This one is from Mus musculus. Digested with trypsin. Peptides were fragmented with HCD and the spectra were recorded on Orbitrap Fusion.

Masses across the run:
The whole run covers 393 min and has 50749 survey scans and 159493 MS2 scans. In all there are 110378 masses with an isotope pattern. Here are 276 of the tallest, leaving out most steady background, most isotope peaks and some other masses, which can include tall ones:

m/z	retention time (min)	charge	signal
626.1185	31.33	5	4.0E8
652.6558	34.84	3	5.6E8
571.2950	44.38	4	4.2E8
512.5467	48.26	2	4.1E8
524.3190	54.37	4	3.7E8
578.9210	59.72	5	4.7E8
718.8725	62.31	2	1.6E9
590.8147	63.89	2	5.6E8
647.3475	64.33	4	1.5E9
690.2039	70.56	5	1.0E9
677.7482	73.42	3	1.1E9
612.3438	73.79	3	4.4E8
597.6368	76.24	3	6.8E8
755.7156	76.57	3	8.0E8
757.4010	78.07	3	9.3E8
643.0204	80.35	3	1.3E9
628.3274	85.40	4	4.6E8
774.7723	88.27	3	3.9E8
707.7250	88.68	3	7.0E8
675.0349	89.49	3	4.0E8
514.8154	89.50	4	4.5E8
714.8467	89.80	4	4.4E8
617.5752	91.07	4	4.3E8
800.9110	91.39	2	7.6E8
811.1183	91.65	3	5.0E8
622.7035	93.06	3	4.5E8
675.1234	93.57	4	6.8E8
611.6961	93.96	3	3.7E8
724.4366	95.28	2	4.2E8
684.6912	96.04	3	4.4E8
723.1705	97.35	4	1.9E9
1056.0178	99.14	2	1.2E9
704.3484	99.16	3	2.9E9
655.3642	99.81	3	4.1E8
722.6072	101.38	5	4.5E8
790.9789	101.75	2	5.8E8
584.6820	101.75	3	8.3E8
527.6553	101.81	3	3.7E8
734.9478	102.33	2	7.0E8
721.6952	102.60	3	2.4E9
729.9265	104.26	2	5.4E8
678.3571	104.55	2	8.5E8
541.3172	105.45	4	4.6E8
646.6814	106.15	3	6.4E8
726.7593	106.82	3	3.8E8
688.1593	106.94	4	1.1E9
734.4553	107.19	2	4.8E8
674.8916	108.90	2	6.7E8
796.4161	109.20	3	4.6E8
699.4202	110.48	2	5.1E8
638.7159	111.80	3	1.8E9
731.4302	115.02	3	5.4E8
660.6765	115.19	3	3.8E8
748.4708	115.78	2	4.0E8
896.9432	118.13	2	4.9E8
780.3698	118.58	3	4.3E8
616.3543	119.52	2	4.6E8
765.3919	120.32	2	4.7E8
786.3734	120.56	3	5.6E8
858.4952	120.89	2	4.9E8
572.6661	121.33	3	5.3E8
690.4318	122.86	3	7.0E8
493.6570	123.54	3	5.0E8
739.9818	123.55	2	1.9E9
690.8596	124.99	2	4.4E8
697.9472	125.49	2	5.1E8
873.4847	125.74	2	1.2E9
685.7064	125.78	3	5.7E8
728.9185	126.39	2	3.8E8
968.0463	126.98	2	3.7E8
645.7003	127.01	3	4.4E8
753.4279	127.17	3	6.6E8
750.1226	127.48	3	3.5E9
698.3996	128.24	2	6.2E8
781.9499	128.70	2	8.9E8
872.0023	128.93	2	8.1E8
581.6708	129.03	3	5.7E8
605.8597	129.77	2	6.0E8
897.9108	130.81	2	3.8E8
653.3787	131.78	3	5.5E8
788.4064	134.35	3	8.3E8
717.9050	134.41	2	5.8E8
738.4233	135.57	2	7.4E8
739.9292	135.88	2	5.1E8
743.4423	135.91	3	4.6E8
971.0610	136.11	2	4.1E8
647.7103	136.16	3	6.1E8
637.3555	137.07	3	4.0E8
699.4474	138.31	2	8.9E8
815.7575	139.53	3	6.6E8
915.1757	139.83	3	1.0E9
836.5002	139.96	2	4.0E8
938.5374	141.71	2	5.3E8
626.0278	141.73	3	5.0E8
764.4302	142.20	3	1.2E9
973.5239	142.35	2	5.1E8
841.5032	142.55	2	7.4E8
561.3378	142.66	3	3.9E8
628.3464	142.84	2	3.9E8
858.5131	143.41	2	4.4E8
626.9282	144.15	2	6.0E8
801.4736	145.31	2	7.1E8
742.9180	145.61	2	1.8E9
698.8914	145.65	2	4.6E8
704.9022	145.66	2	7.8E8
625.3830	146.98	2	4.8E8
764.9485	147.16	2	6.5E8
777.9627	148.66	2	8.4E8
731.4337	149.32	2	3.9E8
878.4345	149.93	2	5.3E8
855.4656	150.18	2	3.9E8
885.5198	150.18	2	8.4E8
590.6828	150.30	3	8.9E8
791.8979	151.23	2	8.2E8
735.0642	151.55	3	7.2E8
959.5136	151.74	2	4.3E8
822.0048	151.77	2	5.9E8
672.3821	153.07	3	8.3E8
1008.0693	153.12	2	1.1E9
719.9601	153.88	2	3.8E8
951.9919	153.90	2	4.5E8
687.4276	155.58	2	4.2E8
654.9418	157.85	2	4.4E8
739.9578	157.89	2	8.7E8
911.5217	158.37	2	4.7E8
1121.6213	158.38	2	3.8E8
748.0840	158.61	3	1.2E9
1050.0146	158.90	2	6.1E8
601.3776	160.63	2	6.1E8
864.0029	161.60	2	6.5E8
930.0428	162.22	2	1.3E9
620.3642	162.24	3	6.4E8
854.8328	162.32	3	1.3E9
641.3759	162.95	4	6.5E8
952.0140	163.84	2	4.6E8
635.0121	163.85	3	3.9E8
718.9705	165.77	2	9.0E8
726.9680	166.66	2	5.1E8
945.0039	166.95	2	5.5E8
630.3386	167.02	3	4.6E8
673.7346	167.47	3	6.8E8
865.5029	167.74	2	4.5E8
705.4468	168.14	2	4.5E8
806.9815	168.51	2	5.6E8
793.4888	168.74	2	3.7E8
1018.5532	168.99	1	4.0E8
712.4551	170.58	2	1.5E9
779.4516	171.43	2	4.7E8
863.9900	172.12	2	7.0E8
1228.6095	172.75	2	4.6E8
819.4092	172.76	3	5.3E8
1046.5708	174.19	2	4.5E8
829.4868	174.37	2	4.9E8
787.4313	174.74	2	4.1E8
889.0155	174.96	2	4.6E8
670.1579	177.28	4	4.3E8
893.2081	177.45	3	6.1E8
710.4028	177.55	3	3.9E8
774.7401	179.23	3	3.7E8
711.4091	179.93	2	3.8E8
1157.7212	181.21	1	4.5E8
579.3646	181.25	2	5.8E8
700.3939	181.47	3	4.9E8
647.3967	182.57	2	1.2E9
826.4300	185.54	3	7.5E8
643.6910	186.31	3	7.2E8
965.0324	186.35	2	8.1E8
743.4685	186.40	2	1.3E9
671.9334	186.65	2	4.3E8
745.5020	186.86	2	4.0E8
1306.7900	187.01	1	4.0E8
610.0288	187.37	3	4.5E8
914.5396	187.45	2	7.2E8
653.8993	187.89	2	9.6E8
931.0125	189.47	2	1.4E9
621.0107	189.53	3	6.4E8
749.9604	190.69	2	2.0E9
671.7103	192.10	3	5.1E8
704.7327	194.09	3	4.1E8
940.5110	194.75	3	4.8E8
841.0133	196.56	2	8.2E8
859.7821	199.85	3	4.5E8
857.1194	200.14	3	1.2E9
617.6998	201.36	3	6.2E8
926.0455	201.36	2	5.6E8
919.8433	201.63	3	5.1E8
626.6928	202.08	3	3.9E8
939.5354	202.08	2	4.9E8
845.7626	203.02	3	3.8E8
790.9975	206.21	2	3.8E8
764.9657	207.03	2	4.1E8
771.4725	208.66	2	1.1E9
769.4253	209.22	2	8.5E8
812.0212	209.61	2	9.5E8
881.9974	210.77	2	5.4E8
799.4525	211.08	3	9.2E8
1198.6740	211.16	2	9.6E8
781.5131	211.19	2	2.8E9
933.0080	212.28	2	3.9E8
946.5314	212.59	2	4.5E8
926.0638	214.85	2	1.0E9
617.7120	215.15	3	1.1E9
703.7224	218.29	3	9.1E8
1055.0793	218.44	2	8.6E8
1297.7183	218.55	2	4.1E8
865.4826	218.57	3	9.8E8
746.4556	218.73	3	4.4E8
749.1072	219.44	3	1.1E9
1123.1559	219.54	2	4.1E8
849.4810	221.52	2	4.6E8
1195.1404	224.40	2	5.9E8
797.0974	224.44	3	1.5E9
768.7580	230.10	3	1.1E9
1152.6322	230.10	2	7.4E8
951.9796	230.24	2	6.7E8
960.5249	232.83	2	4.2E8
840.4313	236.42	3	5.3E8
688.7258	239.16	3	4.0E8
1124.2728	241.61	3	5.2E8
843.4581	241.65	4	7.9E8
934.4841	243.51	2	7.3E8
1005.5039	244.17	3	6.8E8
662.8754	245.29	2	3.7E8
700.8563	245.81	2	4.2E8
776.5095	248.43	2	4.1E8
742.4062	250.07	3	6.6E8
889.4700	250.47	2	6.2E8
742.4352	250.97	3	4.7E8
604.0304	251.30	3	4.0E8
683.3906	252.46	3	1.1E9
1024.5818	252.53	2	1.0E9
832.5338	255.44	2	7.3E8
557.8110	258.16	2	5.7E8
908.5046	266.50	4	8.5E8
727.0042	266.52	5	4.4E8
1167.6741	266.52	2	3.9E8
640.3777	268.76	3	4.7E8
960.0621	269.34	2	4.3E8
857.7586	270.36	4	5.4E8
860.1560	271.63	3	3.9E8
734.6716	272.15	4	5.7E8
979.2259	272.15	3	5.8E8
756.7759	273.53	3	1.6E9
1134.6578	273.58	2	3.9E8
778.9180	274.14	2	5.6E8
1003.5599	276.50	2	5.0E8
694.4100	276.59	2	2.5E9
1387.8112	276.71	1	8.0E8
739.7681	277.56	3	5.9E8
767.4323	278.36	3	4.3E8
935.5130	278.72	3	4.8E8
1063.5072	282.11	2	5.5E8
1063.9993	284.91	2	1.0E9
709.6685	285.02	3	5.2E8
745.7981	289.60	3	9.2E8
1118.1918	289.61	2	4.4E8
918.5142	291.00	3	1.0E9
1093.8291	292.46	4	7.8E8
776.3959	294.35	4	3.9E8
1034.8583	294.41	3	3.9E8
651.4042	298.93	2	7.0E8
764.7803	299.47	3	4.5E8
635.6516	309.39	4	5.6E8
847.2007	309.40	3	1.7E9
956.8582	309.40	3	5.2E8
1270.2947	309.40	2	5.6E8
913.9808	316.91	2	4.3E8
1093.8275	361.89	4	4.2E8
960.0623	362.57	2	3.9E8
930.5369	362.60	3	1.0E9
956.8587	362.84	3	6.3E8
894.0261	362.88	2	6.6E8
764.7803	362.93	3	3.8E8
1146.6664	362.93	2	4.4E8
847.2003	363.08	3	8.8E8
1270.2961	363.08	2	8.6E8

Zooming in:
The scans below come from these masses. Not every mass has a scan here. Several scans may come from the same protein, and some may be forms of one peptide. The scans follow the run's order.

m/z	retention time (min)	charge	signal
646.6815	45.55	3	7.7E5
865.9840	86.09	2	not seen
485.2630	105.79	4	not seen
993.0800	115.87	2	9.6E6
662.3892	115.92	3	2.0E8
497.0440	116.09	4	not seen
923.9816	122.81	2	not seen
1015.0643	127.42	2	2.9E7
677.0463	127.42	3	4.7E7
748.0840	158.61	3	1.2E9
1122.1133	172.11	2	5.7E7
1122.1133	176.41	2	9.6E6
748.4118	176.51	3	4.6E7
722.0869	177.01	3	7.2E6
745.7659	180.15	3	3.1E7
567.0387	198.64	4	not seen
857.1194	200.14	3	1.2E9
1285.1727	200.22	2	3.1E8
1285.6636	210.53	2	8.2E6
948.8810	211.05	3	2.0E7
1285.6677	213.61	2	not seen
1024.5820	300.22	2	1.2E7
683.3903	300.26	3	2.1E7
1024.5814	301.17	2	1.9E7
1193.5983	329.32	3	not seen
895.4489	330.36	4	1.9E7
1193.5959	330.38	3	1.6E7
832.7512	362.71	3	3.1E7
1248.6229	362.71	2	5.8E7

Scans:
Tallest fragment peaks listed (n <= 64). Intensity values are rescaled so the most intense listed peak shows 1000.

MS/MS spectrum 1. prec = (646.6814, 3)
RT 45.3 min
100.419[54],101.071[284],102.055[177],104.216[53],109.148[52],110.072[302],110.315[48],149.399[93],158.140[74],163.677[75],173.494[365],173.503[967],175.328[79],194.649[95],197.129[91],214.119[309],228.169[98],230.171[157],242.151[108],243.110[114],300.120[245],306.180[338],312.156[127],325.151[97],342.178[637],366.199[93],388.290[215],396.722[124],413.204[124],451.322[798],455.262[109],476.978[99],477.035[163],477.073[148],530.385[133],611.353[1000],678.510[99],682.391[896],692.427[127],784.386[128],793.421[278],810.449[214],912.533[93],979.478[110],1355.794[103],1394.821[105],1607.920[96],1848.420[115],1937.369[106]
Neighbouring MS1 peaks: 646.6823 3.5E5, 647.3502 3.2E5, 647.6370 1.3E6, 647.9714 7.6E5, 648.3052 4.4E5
Candidates, best first:
- VNQIGSVTESLQAC[+57.0215]K[+304.2071], probability 0.50
- VNQIGSVTESIQAC[+57.0215]K[+304.2071], probability 0.50
From: Alpha-enolase (Eno1, P17182) (or a close relative)
Interpreted peaks (top candidate): 451.322 y1 | 611.353 y2 | 306.180 y2^2 | 682.391 y3 | 810.449 y4 | 214.119 b2 | 342.178 b3 | 455.262 b4 | 793.421 y4-17 | 325.151 b3-17 | 242.151 internal-QI | 243.110 internal-NQ | 101.071 imm Q | 102.055 imm E

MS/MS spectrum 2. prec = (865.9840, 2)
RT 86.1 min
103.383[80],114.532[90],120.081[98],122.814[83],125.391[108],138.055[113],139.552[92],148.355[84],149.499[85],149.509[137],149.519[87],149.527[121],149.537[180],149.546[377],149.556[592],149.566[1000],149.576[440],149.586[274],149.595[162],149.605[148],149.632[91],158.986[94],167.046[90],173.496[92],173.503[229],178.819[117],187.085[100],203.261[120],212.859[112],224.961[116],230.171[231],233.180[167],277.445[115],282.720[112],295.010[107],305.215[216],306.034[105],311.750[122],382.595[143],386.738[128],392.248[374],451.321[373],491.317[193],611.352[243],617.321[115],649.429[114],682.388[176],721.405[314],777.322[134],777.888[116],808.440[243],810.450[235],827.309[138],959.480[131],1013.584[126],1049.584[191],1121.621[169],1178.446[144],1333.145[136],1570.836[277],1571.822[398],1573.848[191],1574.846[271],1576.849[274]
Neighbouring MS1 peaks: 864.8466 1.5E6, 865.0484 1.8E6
Candidates, best first:
- [+304.2071]-SVTESLQAC[+57.0215]K[+304.2071], probability 0.50
- [+304.2071]-SVTESIQAC[+57.0215]K[+304.2071], probability 0.50
From: Alpha-enolase (Eno1, P17182) (or a close relative)
Interpreted peaks (top candidate): 451.321 y1 | 611.352 y2 | 682.388 y3 | 810.450 y4 | 392.248 b1 | 491.317 b2 | 721.405 b4 | 808.440 b5 | 1049.584 b7 | 305.215 whole tag

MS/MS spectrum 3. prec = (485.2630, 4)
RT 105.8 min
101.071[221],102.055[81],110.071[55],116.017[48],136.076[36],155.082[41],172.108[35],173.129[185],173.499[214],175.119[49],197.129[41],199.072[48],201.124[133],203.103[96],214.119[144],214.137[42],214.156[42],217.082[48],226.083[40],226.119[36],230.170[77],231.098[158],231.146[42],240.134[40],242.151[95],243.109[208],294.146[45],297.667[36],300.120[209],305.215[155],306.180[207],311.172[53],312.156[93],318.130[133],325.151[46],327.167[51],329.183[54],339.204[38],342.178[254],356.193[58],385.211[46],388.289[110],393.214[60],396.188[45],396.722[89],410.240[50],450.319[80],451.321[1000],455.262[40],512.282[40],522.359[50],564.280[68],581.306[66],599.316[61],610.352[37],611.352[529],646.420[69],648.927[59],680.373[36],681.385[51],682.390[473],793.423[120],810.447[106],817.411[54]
Candidates, best first:
- VNQIGSVTESLQAC[+57.0215]K[+304.2071], probability 0.50
- VNQIGSVTESIQAC[+57.0215]K[+304.2071], probability 0.50
From: Alpha-enolase (Eno1, P17182) (or a close relative)
Interpreted peaks (top candidate): 451.321 y1 | 611.352 y2 | 306.180 y2^2 | 682.390 y3 | 810.447 y4 | 214.119 b2 | 342.178 b3 | 455.262 b4 | 512.282 b5 | 599.316 b6 | 297.667 y2-17^2 | 793.423 y4-17 | 325.151 b3-17 | 581.306 b6-18 | 680.373 b7-18 | 173.129 internal-VT-28 | 199.072 internal-ES-18 | 201.124 internal-VT | 203.103 internal-TE-28 | 214.156 internal-QI-28 | 217.082 internal-ES | 231.098 internal-TE | 242.151 internal-QI | 243.109 internal-NQ | 300.120 internal-TES-18 | 311.172 internal-SLQ-18 | 318.130 internal-TES | 329.183 internal-SLQ | 356.193 internal-NQI | 101.071 imm Q | 102.055 imm E | 305.215 whole tag

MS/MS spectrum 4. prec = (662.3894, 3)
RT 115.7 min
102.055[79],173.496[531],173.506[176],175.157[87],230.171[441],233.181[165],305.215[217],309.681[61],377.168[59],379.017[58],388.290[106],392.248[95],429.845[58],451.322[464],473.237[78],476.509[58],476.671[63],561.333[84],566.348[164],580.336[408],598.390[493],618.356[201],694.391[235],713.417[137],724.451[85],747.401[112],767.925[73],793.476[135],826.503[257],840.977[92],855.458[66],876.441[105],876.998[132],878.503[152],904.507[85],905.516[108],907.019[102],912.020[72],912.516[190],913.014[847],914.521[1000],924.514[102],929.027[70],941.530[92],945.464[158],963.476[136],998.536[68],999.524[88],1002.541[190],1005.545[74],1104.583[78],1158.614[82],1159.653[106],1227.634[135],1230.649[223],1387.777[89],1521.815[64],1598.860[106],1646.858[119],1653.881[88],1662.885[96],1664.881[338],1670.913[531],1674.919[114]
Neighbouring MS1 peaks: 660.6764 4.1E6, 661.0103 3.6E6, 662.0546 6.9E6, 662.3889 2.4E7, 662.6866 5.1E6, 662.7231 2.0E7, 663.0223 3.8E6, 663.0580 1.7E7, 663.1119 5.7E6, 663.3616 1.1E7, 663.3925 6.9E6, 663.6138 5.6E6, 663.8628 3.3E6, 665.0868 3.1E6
Candidates, best first:
- [+304.2071]-SGK[+304.2071]YDLDFK[+304.2071], probability 0.99
From: Alpha-enolase (Eno1, P17182)
Interpreted peaks: 451.322 y1 | 598.390 y2 | 713.417 y3 | 826.503 y4 | 941.530 y5 | 1104.583 y6 | 392.248 b1 | 1159.653 b5 | 580.336 b5^2 | 1387.777 b7 | 694.391 b7^2 | 767.925 b8^2 | 305.215 whole tag

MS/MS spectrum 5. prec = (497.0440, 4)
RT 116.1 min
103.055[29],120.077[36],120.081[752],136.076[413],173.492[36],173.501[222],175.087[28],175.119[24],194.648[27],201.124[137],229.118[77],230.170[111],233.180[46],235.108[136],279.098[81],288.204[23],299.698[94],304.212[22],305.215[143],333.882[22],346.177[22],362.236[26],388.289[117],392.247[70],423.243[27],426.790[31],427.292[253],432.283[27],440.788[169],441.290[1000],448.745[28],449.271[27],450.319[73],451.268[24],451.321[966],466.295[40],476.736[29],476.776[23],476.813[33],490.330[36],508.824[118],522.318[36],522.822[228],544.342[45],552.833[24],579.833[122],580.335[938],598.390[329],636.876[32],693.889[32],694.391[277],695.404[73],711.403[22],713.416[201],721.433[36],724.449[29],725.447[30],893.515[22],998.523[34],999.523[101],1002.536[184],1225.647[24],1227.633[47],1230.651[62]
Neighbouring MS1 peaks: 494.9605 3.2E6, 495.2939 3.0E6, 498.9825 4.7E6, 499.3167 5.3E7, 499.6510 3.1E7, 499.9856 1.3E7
The same neutral mass as scan 4, in a different charge state and at about the same time. Shared peaks include that scan's b1, b5^2, b7^2, y1, y2 and y3.
Candidates, best first:
- [+304.2071]-SGK[+304.2071]YDLDFK[+304.2071], probability 0.99
From: Alpha-enolase (Eno1, P17182)
Interpreted peaks: 451.321 y1 | 598.390 y2 | 299.698 y2^2 | 713.416 y3 | 392.247 b1 | 449.271 b2 | 441.290 b3^2 | 522.822 b4^2 | 580.335 b5^2 | 636.876 b6^2 | 694.391 b7^2 | 695.404 y3-18 | 432.283 b3-18^2 | 201.124 internal-DL-28 | 229.118 internal-DL | 279.098 internal-YD | 490.330 internal-GK[+304.2071] | 711.403 internal-K[+304.2071]YD | 120.081 imm F | 136.076 imm Y | 305.215 whole tag

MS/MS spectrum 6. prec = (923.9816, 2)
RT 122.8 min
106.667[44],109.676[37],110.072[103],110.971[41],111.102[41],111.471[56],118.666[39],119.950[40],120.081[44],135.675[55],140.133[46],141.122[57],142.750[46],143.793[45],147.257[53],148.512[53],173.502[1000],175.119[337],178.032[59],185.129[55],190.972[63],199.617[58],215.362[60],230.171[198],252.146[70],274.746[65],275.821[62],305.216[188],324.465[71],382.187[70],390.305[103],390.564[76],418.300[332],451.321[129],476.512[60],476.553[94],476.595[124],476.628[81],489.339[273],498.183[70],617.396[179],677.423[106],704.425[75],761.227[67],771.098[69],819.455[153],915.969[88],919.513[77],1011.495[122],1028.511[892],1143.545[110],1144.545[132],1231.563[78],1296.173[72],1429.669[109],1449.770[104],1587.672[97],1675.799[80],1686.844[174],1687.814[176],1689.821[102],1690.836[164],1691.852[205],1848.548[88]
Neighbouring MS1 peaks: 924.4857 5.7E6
Candidates, best first:
- [+304.2071]-LAQSN[+0.9840]GWGVMVSHR, probability 0.75
From: Alpha-enolase (Eno1, P17182) (or a close relative), if the peptide is right
Interpreted peaks: 175.119 y1 | 1028.511 y9 | 1143.545 y10 | 1429.669 y13 | 418.300 b1 | 489.339 b2 | 617.396 b3 | 704.425 b4 | 819.455 b5 | 382.187 y3-17 | 1011.495 y9-17 | 390.305 a1 | 110.072 imm H | 305.216 whole tag | 1144.545 y10 iso1

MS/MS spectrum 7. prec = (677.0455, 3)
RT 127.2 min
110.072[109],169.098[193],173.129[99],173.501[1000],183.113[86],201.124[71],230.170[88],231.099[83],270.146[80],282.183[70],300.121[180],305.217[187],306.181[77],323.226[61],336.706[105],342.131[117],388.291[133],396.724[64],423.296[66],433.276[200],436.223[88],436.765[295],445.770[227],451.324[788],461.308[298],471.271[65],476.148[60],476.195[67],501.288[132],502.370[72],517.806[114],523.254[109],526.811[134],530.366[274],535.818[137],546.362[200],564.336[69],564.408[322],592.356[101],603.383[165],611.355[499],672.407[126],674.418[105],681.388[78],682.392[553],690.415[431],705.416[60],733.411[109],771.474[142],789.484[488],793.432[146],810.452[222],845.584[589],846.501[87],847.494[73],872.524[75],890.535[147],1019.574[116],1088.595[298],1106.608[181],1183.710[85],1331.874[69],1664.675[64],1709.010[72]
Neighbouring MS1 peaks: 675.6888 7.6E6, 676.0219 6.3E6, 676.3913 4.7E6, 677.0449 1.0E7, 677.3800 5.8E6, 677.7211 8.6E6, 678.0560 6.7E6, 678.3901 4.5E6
Candidates, best first:
- [+304.2071]-QIGSVTESLQAC[+57.0215]K[+304.2071], probability 0.50
- [+304.2071]-QIGSVTESIQAC[+57.0215]K[+304.2071], probability 0.50
From: Alpha-enolase (Eno1, P17182) (or a close relative)
Interpreted peaks (top candidate): 451.324 y1 | 611.355 y2 | 306.181 y2^2 | 682.392 y3 | 810.452 y4 | 433.276 b1 | 546.362 b2 | 603.383 b3 | 690.415 b4 | 789.484 b5 | 890.535 b6 | 1019.574 b7 | 1106.608 b8 | 793.432 y4-17 | 672.407 b4-18 | 771.474 b5-18 | 872.524 b6-18 | 1088.595 b8-18 | 173.129 internal-VT-28 | 183.113 internal-VT-18 | 201.124 internal-VT | 231.099 internal-TE | 305.217 whole tag

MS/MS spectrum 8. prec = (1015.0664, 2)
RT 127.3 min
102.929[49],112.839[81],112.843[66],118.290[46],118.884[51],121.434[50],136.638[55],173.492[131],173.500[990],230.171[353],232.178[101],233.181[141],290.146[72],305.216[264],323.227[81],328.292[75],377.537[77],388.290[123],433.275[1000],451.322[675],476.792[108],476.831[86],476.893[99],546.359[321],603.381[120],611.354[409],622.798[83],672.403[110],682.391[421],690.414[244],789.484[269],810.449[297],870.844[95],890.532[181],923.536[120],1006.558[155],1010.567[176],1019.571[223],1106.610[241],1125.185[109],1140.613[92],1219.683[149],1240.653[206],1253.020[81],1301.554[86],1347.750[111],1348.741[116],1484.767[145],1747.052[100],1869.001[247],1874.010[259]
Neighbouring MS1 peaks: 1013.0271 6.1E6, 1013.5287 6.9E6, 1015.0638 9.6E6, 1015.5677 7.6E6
Candidates, best first:
- [+304.2071]-QIGSVTESLQAC[+57.0215]K[+304.2071], probability 0.50
- [+304.2071]-QIGSVTESIQAC[+57.0215]K[+304.2071], probability 0.50
From: Alpha-enolase (Eno1, P17182) (or a close relative)
Interpreted peaks (top candidate): 451.322 y1 | 611.354 y2 | 682.391 y3 | 810.449 y4 | 923.536 y5 | 1010.567 y6 | 1240.653 y8 | 433.275 b1 | 546.359 b2 | 603.381 b3 | 690.414 b4 | 789.484 b5 | 890.532 b6 | 1019.571 b7 | 1106.610 b8 | 1219.683 b9 | 1347.750 b10 | 672.403 b4-18 | 1006.558 p-17^2 | 305.216 whole tag

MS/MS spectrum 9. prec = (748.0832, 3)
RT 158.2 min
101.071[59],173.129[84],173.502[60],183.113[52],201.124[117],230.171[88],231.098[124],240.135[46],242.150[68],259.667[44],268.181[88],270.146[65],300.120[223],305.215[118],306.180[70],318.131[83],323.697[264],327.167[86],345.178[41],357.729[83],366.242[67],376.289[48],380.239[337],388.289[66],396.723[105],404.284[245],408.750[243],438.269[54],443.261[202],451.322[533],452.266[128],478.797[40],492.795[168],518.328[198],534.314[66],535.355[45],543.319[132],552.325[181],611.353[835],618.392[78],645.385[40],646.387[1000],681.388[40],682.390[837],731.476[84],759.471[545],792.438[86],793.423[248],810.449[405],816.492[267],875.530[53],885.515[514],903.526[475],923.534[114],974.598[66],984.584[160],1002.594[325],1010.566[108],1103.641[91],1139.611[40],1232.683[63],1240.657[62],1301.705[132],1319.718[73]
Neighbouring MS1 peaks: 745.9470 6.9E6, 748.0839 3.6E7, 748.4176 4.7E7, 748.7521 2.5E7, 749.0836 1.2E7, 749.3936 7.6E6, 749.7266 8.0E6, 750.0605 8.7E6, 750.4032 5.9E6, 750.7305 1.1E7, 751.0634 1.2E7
Candidates, best first:
- [+304.2071]-VNQIGSVTESLQAC[+57.0215]K[+304.2071], probability 0.65
- [+304.2071]-VNQIGSVTESIQAC[+57.0215]K[+304.2071], probability 0.35
From: Alpha-enolase (Eno1, P17182) (or a close relative)
Interpreted peaks (top candidate): 451.322 y1 | 611.353 y2 | 306.180 y2^2 | 682.390 y3 | 810.449 y4 | 923.534 y5 | 1010.566 y6 | 1139.611 y7 | 1240.657 y8 | 404.284 b1 | 518.328 b2 | 646.387 b3 | 759.471 b4 | 816.492 b5 | 903.526 b6 | 1002.594 b7 | 1103.641 b8 | 1232.683 b9 | 1319.718 b10 | 792.438 y4-18 | 793.423 y4-17 | 885.515 b6-18 | 984.584 b7-18 | 1301.705 b10-18 | 376.289 a1 | 618.392 a3 | 731.476 a4 | 875.530 a6 | 974.598 a7 | 173.129 internal-VT-28 | 183.113 internal-VT-18 | 201.124 internal-VT | 231.098 internal-TE | 242.150 internal-QI | 300.120 internal-TES-18 | 318.131 internal-TES | 345.178 internal-GSVT | 101.071 imm Q | 305.215 whole tag

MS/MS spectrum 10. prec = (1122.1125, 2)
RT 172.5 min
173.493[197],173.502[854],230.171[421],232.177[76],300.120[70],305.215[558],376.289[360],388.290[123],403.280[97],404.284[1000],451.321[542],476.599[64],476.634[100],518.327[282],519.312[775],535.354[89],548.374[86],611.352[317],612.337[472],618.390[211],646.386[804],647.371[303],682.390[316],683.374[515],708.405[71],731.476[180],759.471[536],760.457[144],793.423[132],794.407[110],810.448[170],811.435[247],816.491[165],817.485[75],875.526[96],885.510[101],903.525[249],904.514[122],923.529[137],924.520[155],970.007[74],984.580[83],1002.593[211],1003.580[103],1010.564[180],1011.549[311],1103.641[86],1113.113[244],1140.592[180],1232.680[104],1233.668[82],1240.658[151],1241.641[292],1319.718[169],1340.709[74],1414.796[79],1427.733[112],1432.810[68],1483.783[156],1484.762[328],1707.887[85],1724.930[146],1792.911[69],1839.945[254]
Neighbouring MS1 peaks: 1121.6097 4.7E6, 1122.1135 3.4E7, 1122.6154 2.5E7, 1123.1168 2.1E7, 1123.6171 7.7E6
Candidates, best first:
- [+304.2071]-VNQIGSVTESLQ[+0.9840]AC[+57.0215]K[+304.2071], probability 0.45
- [+304.2071]-VNQIGSVTESIQ[+0.9840]AC[+57.0215]K[+304.2071], probability 0.45
From: Alpha-enolase (Eno1, P17182) (or a close relative)
Interpreted peaks (top candidate): 451.321 y1 | 611.352 y2 | 682.390 y3 | 811.435 y4 | 924.520 y5 | 1011.549 y6 | 1140.592 y7 | 1241.641 y8 | 1340.709 y9 | 1427.733 y10 | 1484.762 y11 | 1839.945 y14 | 404.284 b1 | 518.327 b2 | 646.386 b3 | 759.471 b4 | 816.491 b5 | 903.525 b6 | 1002.593 b7 | 1103.641 b8 | 1232.680 b9 | 1319.718 b10 | 1432.810 b11 | 1792.911 b14 | 793.423 y4-18 | 794.407 y4-17 | 1707.887 y13-18 | 885.510 b6-18 | 984.580 b7-18 | 1414.796 b11-18 | 376.289 a1 | 618.390 a3 | 731.476 a4 | 875.526 a6 | 1113.113 p-18^2 | 305.215 whole tag

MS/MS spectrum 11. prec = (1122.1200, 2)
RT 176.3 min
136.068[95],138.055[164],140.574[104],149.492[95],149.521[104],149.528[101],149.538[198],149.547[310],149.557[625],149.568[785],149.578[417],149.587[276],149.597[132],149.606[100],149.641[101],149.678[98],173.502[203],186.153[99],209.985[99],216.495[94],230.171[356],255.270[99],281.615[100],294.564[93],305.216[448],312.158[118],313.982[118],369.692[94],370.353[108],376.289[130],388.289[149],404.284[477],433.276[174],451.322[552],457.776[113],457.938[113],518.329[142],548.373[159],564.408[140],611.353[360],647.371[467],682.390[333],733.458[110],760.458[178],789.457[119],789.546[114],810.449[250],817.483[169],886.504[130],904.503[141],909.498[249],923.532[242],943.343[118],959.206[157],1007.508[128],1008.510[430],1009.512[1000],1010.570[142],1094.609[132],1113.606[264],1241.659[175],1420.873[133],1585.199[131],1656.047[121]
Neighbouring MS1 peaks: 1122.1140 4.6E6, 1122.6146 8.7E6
Candidates, best first:
- [+304.2071]-VNQ[+0.9840]IGSVTESLQAC[+57.0215]K[+304.2071], probability 0.50
- [+304.2071]-VNQ[+0.9840]IGSVTESIQAC[+57.0215]K[+304.2071], probability 0.50
From: Alpha-enolase (Eno1, P17182) (or a close relative)
Interpreted peaks (top candidate): 451.322 y1 | 611.353 y2 | 682.390 y3 | 810.449 y4 | 923.532 y5 | 1010.570 y6 | 404.284 b1 | 518.329 b2 | 647.371 b3 | 760.458 b4 | 817.483 b5 | 904.503 b6 | 886.504 b6-18 | 376.289 a1 | 1113.606 p-17^2 | 305.216 whole tag

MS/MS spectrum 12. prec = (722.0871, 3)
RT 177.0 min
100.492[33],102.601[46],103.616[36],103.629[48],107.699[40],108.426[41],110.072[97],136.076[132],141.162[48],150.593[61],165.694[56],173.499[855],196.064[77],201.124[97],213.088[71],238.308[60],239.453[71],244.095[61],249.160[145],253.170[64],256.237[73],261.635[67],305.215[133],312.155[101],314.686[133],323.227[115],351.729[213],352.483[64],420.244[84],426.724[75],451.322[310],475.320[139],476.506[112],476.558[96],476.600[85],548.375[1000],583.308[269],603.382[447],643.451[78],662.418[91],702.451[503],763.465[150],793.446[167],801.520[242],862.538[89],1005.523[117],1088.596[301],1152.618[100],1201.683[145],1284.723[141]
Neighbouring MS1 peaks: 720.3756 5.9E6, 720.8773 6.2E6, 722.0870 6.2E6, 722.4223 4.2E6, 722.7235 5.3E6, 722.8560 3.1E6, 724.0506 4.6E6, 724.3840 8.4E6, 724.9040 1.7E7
Candidates, best first:
- [+304.2071]-GIQVVGDDLTVTNPK[+304.2071], probability 0.99
From: Alpha-enolase (Eno1, P17182)
Interpreted peaks: 451.322 y1 | 548.375 y2 | 662.418 y3 | 763.465 y4 | 862.538 y5 | 475.320 b2 | 603.382 b3 | 702.451 b4 | 801.520 b5 | 1088.596 b8 | 1201.683 b9 | 1284.723 b10-18 | 201.124 internal-TV | 305.215 whole tag

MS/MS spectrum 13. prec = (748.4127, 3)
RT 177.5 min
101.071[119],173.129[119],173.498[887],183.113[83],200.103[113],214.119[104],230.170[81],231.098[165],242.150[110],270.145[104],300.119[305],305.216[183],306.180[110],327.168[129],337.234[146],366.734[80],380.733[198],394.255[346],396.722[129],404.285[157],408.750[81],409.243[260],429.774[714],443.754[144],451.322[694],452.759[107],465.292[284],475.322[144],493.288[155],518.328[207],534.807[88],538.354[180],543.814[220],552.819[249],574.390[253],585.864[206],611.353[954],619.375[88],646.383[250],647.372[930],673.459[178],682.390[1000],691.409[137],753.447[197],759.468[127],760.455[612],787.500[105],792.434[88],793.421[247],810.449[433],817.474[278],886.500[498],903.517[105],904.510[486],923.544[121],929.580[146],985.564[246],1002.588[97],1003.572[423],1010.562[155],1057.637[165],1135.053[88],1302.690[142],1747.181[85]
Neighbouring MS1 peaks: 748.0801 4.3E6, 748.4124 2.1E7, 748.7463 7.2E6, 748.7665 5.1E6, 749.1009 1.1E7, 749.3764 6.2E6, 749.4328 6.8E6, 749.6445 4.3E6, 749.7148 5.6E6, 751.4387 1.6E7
Candidates, best first:
- [+304.2071]-VNQ[+0.9840]IGSVTESLQAC[+57.0215]K[+304.2071], probability 0.50
- [+304.2071]-VNQ[+0.9840]IGSVTESIQAC[+57.0215]K[+304.2071], probability 0.50
From: Alpha-enolase (Eno1, P17182) (or a close relative)
Interpreted peaks (top candidate): 451.322 y1 | 611.353 y2 | 306.180 y2^2 | 682.390 y3 | 810.449 y4 | 1010.562 y6 | 404.285 b1 | 518.328 b2 | 647.372 b3 | 760.455 b4 | 817.474 b5 | 904.510 b6 | 1003.572 b7 | 792.434 y4-18 | 793.421 y4-17 | 886.500 b6-18 | 985.564 b7-18 | 1302.690 b10-18 | 619.375 a3 | 200.103 internal-QA | 231.098 internal-TE | 242.150 internal-LQ | 101.071 imm Q | 305.216 whole tag

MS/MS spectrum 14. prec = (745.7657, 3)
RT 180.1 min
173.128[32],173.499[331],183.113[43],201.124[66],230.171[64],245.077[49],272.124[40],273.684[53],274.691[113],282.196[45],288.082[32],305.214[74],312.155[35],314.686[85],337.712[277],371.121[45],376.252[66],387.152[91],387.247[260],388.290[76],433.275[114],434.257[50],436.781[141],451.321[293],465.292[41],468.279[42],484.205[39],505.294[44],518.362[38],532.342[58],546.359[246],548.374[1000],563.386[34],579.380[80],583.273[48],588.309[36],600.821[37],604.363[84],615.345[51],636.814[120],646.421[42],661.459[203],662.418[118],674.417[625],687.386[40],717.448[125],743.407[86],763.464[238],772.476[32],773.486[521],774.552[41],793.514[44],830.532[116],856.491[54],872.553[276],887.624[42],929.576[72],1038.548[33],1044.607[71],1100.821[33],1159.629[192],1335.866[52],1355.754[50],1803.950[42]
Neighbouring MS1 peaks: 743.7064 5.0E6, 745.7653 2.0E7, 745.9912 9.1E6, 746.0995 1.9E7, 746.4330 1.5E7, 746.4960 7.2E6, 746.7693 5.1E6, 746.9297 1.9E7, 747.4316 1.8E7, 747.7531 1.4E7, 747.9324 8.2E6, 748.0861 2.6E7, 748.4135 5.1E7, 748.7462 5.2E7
Against scan 12, the neutral mass is about 71.04 Da heavier. Shared peaks include scan 12's y1, y2, y3 and y4. Moved by the same mass: scan 12's b2 to 546.359 (b3 here), b3 to 674.417 (b4 here), b4 to 773.486 (b5 here), b5 to 872.553 (b6 here), b8 to 1159.629 (b9 here).
Candidates, best first:
- [+304.2071]-AGIQVVGDDLTVTNPK[+304.2071], probability 0.99
From: Alpha-enolase (Eno1, P17182)
Interpreted peaks: 451.321 y1 | 548.374 y2 | 274.691 y2^2 | 662.418 y3 | 763.464 y4 | 376.252 b1 | 433.275 b2 | 546.359 b3 | 674.417 b4 | 773.486 b5 | 872.553 b6 | 929.576 b7 | 1044.607 b8 | 1159.629 b9 | 1355.754 b11-18 | 518.362 a3 | 646.421 a4 | 173.128 internal-TV-28 | 183.113 internal-TV-18 | 201.124 internal-TV | 272.124 internal-VGD | 288.082 internal-GDD | 387.152 internal-VGDD | 305.214 whole tag

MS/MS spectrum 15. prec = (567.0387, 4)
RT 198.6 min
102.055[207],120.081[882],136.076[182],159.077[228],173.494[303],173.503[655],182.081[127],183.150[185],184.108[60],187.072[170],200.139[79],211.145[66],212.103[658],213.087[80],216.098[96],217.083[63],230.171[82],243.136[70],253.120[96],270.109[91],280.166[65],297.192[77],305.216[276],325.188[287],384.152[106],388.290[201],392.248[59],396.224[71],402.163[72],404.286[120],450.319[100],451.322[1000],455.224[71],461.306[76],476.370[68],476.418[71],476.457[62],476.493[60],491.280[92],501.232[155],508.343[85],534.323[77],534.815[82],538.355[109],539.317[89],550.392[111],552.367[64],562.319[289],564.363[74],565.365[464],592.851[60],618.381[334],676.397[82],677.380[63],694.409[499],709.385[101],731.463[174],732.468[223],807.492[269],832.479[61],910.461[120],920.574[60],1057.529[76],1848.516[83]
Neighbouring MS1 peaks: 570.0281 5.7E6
Candidates, best first:
- DATNVGDEGGFAPNILENK[+304.2071], probability 0.90
From: Alpha-enolase (Eno1, P17182)
Interpreted peaks: 451.322 y1 | 565.365 y2 | 694.409 y3 | 807.492 y4 | 920.574 y5 | 187.072 b2 | 402.163 b4 | 501.232 b5 | 676.397 y3-18 | 677.380 y3-17 | 592.851 y8-18^2 | 270.109 b3-18 | 384.152 b4-18 | 159.077 a2 | 325.188 internal-PNI | 396.224 internal-APNI | 102.055 imm E | 120.081 imm F | 305.216 whole tag

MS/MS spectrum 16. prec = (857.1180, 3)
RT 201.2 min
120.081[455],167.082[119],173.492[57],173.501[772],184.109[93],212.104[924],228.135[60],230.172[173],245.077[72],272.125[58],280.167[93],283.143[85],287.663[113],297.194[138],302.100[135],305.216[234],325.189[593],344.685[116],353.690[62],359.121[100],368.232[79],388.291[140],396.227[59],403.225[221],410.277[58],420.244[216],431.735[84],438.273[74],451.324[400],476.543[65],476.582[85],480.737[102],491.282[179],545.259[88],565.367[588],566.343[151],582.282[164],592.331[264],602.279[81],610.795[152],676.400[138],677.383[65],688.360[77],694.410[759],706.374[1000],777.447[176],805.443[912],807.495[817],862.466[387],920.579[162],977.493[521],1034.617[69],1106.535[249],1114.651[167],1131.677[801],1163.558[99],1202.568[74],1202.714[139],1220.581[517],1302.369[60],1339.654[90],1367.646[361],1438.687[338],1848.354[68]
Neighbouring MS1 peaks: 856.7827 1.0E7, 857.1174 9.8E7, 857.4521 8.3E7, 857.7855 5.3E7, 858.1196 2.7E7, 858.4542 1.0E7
Compared with scan 15, this peptide measures about 304.21 Da heavier. Shared peaks include scan 15's y1, y2, y3, y4 and y5. Shifted by that mass: that scan's b2 to 491.282, b4 to 706.374, b5 to 805.443.
Candidates, best first:
- [+304.2071]-DATNVGDEGGFAPNILENK[+304.2071], probability 0.99
From: Alpha-enolase (Eno1, P17182)
Interpreted peaks: 451.324 y1 | 565.367 y2 | 694.410 y3 | 807.495 y4 | 920.579 y5 | 1034.617 y6 | 1131.677 y7 | 566.343 y7^2 | 1202.714 y8 | 420.244 b1 | 491.282 b2 | 592.331 b3 | 706.374 b4 | 805.443 b5 | 862.466 b6 | 977.493 b7 | 1106.535 b8 | 1163.558 b9 | 1220.581 b10 | 1367.646 b11 | 1438.687 b12 | 676.400 y3-18 | 677.383 y3-17 | 1114.651 y7-17 | 688.360 b4-18 | 1202.568 b10-18 | 777.447 a5 | 1339.654 a11 | 184.109 internal-PN-28 | 212.104 internal-PN | 228.135 internal-NI | 245.077 internal-DE | 272.125 internal-VGD | 283.143 internal-APN | 302.100 internal-GDE | 325.189 internal-PNI | 359.121 internal-GDEG | 396.227 internal-APNI | 438.273 internal-PNIL | 120.081 imm F | 305.216 whole tag

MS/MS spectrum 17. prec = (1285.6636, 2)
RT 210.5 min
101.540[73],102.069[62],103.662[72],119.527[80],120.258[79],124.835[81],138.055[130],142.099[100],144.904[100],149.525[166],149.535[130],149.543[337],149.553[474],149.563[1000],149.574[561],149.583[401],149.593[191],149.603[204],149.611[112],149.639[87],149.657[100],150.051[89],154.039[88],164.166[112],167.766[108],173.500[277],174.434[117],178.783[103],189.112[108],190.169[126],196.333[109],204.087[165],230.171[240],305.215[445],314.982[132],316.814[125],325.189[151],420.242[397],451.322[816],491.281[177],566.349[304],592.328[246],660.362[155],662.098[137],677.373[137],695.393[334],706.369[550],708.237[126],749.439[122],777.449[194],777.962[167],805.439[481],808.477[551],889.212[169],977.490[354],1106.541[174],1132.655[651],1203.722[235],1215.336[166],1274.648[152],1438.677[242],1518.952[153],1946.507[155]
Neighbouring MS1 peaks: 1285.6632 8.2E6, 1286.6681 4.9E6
Against scan 16, the neutral mass is about 0.98 Da heavier. Shared peaks include that scan's b2, b3, b4, b5, b7, b8, b12 and y1. Moved by the same mass: that scan's y2 to 566.349, y3 to 695.393, y4 to 808.477, y7 to 1132.655.
Candidates, best first:
- [+304.2071]-DATNVGDEGGFAPNILEN[+0.9840]K[+304.2071], probability 0.99
From: Alpha-enolase (Eno1, P17182)
Interpreted peaks: 451.322 y1 | 566.349 y2 | 695.393 y3 | 808.477 y4 | 1132.655 y7 | 420.242 b1 | 491.281 b2 | 592.328 b3 | 706.369 b4 | 805.439 b5 | 977.490 b7 | 1106.541 b8 | 1438.677 b12 | 777.449 a5 | 325.189 internal-PNI | 305.215 whole tag

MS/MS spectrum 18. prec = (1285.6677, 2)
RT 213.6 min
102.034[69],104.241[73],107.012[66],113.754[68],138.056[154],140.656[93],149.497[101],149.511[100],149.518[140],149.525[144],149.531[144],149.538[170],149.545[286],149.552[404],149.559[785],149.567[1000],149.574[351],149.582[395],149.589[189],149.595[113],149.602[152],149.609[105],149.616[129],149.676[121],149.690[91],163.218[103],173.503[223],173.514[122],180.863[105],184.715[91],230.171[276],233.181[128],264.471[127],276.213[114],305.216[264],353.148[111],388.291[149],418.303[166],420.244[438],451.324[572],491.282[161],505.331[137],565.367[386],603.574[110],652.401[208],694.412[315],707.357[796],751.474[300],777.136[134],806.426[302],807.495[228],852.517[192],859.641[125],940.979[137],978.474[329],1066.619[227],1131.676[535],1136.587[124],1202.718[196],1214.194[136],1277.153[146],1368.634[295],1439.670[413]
Same precursor as scan 17, but 3 min later. A modification may sit on another residue here, which would move the fragments between the two sites. Recurring here: scan 17's b1, b2 and y1.
Candidates, best first:
- [+304.2071]-DATN[+0.9840]VGDEGGFAPNILENK[+304.2071], probability 0.98
From: Alpha-enolase (Eno1, P17182)
Interpreted peaks: 451.324 y1 | 565.367 y2 | 694.412 y3 | 807.495 y4 | 1131.676 y7 | 1202.718 y8 | 420.244 b1 | 491.282 b2 | 707.357 b4 | 806.426 b5 | 978.474 b7 | 1368.634 b11 | 1439.670 b12 | 1277.153 p-17^2 | 305.216 whole tag

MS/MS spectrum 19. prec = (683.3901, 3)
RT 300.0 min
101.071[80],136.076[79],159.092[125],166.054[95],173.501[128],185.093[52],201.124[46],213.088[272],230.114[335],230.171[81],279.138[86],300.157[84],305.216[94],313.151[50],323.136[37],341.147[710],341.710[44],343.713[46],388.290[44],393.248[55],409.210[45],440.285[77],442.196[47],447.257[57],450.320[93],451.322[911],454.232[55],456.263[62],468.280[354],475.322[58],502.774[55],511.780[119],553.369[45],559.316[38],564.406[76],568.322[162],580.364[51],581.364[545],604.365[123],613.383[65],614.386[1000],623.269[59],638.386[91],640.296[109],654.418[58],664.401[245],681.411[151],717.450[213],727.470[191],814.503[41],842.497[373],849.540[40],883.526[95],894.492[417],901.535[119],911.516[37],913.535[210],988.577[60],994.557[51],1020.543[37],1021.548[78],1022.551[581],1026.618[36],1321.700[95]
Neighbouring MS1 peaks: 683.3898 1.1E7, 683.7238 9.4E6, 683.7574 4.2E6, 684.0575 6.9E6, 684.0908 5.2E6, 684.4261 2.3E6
Candidates, best first:
- [+304.2071]-YITPDQLADLYK[+304.2071], probability 0.99
From: Alpha-enolase (Eno1, P17182)
Interpreted peaks: 451.322 y1 | 614.386 y2 | 727.470 y3 | 842.497 y4 | 913.535 y5 | 1026.618 y6 | 468.280 b1 | 581.364 b2 | 894.492 b5 | 1022.551 b6 | 1321.700 b9 | 664.401 b3-18 | 440.285 a1 | 553.369 a2 | 654.418 a3 | 994.557 a6 | 185.093 internal-PD-28 | 213.088 internal-PD | 300.157 internal-LAD | 341.147 internal-PDQ | 442.196 internal-TPDQ | 454.232 internal-PDQL | 640.296 internal-PDQLAD | 101.071 imm Q | 136.076 imm Y | 305.216 whole tag

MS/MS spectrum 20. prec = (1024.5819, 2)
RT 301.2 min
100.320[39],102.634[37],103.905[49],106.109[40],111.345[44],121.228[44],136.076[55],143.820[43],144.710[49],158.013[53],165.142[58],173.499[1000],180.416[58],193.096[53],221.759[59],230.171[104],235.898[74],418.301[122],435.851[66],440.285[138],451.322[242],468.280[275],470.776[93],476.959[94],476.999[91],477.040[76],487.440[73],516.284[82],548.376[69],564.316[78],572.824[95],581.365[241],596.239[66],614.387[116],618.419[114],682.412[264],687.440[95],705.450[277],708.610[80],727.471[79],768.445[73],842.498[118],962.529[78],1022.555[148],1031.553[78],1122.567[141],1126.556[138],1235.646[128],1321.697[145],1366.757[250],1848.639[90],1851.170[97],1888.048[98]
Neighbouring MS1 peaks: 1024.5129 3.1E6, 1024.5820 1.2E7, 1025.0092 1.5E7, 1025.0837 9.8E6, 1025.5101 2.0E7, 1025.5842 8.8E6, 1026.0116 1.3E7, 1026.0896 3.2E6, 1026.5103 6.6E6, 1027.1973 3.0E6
Same neutral mass as scan 19, in a different charge state. Recurring here: scan 19's b1, b2, b6, b9, y1, y2, y3 and y4.
Candidates, best first:
- [+304.2071]-YITPDQLADLYK[+304.2071], probability 0.99
From: Alpha-enolase (Eno1, P17182)
Interpreted peaks: 451.322 y1 | 614.387 y2 | 727.471 y3 | 842.498 y4 | 1366.757 y9 | 468.280 b1 | 581.365 b2 | 682.412 b3 | 1022.555 b6 | 1321.697 b9 | 440.285 a1 | 136.076 imm Y

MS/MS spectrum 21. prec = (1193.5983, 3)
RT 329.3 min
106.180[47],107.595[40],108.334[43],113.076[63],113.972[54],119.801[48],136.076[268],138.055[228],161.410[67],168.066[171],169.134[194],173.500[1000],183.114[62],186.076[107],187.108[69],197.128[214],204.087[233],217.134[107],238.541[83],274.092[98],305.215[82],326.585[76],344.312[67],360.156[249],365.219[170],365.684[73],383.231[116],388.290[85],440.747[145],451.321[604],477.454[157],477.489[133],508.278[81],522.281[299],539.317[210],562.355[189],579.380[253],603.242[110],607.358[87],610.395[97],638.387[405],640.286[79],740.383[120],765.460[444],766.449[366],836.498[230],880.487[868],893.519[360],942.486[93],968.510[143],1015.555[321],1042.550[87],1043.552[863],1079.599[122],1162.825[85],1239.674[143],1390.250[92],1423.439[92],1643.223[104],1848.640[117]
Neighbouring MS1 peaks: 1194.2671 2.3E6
Candidates, best first:
- [+304.2071]-SFVQNYPVVSIEDPFDQDDWGAWQK[+304.2071], probability 0.99
From: Alpha-enolase (Eno1, P17182)
Interpreted peaks: 451.321 y1 | 579.380 y2 | 765.460 y3 | 383.231 y3^2 | 836.498 y4 | 893.519 y5 | 1079.599 y6 | 539.317 b2 | 638.387 b3 | 766.449 b4 | 880.487 b5 | 1043.552 b6 | 1239.674 b8 | 562.355 y2-17 | 610.395 a3 | 1015.555 a6 | 169.134 internal-PV-28 | 187.108 internal-VS | 197.128 internal-PV | 360.156 internal-DPF | 603.242 internal-PFDQD | 136.076 imm Y | 305.215 whole tag

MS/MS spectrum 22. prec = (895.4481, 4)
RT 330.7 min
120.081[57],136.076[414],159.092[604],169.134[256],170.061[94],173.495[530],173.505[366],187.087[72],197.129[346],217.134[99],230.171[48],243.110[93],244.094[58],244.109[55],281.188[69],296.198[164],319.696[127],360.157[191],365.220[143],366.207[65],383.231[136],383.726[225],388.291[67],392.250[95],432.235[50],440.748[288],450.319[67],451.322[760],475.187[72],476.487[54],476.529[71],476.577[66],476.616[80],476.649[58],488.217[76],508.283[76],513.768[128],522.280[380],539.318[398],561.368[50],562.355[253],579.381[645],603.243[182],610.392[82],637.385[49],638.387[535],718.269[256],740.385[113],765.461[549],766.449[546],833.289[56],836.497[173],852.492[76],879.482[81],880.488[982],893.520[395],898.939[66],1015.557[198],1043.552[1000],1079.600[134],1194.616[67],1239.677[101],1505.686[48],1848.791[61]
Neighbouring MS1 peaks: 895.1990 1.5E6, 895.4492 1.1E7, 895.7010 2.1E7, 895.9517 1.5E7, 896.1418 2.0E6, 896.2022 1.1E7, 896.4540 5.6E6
Same neutral mass as scan 21, at another charge. Recurring here: scan 21's b8, y1, y2, y3, y3^2, y4, y5 and y6.
Candidates, best first:
- [+304.2071]-SFVQNYPVVSIEDPFDQDDWGAWQK[+304.2071], probability 0.99
From: Alpha-enolase (Eno1, P17182)
Interpreted peaks: 451.322 y1 | 579.381 y2 | 765.461 y3 | 383.231 y3^2 | 836.497 y4 | 893.520 y5 | 1079.600 y6 | 898.939 y12^2 | 392.250 b1 | 539.318 b2 | 638.387 b3 | 766.449 b4 | 880.488 b5 | 1043.552 b6 | 1239.677 b8 | 561.368 y2-18 | 562.355 y2-17 | 610.392 a3 | 852.492 a5 | 1015.557 a6 | 169.134 internal-PV-28 | 197.129 internal-PV | 243.110 internal-QN | 244.094 internal-DQ | 244.109 internal-WG | 296.198 internal-PVV | 360.157 internal-DPF | 475.187 internal-DPFD | 488.217 internal-PFDQ | 603.243 internal-PFDQD | 718.269 internal-PFDQDD | 120.081 imm F | 136.076 imm Y | 159.092 imm W

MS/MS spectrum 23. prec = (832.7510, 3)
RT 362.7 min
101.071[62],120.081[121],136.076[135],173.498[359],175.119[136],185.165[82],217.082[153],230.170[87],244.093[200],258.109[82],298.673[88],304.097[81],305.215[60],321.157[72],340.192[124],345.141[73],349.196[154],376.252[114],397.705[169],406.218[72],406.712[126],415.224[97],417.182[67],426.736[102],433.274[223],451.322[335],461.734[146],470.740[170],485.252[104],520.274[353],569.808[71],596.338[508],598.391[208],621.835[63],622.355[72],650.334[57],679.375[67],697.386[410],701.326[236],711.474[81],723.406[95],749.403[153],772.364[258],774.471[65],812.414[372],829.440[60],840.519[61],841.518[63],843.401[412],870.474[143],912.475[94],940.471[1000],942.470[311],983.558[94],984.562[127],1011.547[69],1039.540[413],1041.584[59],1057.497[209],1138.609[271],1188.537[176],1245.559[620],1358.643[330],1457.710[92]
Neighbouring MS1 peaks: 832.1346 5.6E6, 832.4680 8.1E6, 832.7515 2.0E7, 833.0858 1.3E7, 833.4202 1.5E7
Candidates, best first:
- [+304.2071]-AGYTDQVVIGMDVAASEFYR, probability 0.99
From: Alpha-enolase (Eno1, P17182)
Interpreted peaks: 175.119 y1 | 485.252 y3 | 701.326 y5 | 772.364 y6 | 843.401 y7 | 942.470 y8 | 1057.497 y9 | 1188.537 y10 | 1245.559 y11 | 1358.643 y12 | 1457.710 y13 | 376.252 b1 | 433.274 b2 | 596.338 b3 | 697.386 b4 | 812.414 b5 | 940.471 b6 | 1039.540 b7 | 1138.609 b8 | 321.157 y2-17 | 679.375 b4-18 | 912.475 a6 | 1011.547 a7 | 217.082 internal-TD | 244.093 internal-DQ | 304.097 internal-GMD | 345.141 internal-TDQ | 417.182 internal-IGMD | 101.071 imm Q | 120.081 imm F | 136.076 imm Y | 305.215 whole tag

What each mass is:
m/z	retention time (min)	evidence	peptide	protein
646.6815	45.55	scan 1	VNQIGSVTESLQAC[+57.0215]K[+304.2071] (I or L uncertain)	Eno1 (or a close relative)
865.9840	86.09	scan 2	[+304.2071]-SVTESLQAC[+57.0215]K[+304.2071] (I or L uncertain)	Eno1 (or a close relative)
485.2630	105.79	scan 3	VNQIGSVTESLQAC[+57.0215]K[+304.2071] (I or L uncertain)	Eno1 (or a close relative)
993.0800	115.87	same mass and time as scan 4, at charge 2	[+304.2071]-SGK[+304.2071]YDLDFK[+304.2071]	Eno1
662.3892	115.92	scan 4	[+304.2071]-SGK[+304.2071]YDLDFK[+304.2071]	Eno1
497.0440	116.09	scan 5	[+304.2071]-SGK[+304.2071]YDLDFK[+304.2071]	Eno1
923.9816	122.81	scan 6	[+304.2071]-LAQSN[+0.9840]GWGVMVSHR (uncertain)	Eno1 (or a close relative), if the peptide is right
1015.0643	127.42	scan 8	[+304.2071]-QIGSVTESLQAC[+57.0215]K[+304.2071] (I or L uncertain)	Eno1 (or a close relative)
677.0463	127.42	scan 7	[+304.2071]-QIGSVTESLQAC[+57.0215]K[+304.2071] (I or L uncertain)	Eno1 (or a close relative)
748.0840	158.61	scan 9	[+304.2071]-VNQIGSVTESLQAC[+57.0215]K[+304.2071] (I or L uncertain)	Eno1 (or a close relative)
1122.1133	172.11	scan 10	[+304.2071]-VNQIGSVTESLQ[+0.9840]AC[+57.0215]K[+304.2071] (I or L uncertain)	Eno1 (or a close relative)
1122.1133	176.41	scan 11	[+304.2071]-VNQ[+0.9840]IGSVTESLQAC[+57.0215]K[+304.2071] (I or L uncertain)	Eno1 (or a close relative)
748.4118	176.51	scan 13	[+304.2071]-VNQ[+0.9840]IGSVTESLQAC[+57.0215]K[+304.2071] (I or L uncertain)	Eno1 (or a close relative)
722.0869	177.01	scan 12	[+304.2071]-GIQVVGDDLTVTNPK[+304.2071]	Eno1
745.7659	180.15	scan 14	[+304.2071]-AGIQVVGDDLTVTNPK[+304.2071]	Eno1
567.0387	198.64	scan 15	DATNVGDEGGFAPNILENK[+304.2071]	Eno1
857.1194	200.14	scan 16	[+304.2071]-DATNVGDEGGFAPNILENK[+304.2071]	Eno1
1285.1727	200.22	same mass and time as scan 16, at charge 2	[+304.2071]-DATNVGDEGGFAPNILENK[+304.2071]	Eno1
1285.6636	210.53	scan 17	[+304.2071]-DATNVGDEGGFAPNILEN[+0.9840]K[+304.2071]	Eno1
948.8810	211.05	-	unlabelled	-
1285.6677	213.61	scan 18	[+304.2071]-DATN[+0.9840]VGDEGGFAPNILENK[+304.2071]	Eno1
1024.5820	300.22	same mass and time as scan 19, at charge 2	[+304.2071]-YITPDQLADLYK[+304.2071]	Eno1
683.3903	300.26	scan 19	[+304.2071]-YITPDQLADLYK[+304.2071]	Eno1
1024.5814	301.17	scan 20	[+304.2071]-YITPDQLADLYK[+304.2071]	Eno1
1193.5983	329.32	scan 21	[+304.2071]-SFVQNYPVVSIEDPFDQDDWGAWQK[+304.2071]	Eno1
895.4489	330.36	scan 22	[+304.2071]-SFVQNYPVVSIEDPFDQDDWGAWQK[+304.2071]	Eno1
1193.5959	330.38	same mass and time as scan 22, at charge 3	[+304.2071]-SFVQNYPVVSIEDPFDQDDWGAWQK[+304.2071]	Eno1
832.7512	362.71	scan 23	[+304.2071]-AGYTDQVVIGMDVAASEFYR	Eno1
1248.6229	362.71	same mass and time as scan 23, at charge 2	[+304.2071]-AGYTDQVVIGMDVAASEFYR	Eno1

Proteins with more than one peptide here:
- Scans 1, 2, 3, 4, 5, 7, 8, 9, 10, 11, 12, 13, 14, 15, 16, 17, 18, 19, 20, 21, 22 and 23: 10 peptides of Alpha-enolase (Eno1, P17182). These scans cover residues 203-221, 234-262, 270-306, 311-326 and 344-358 of its 434 residues. 3 of the peptides could also come from a close relative. Scan 6 may belong here too.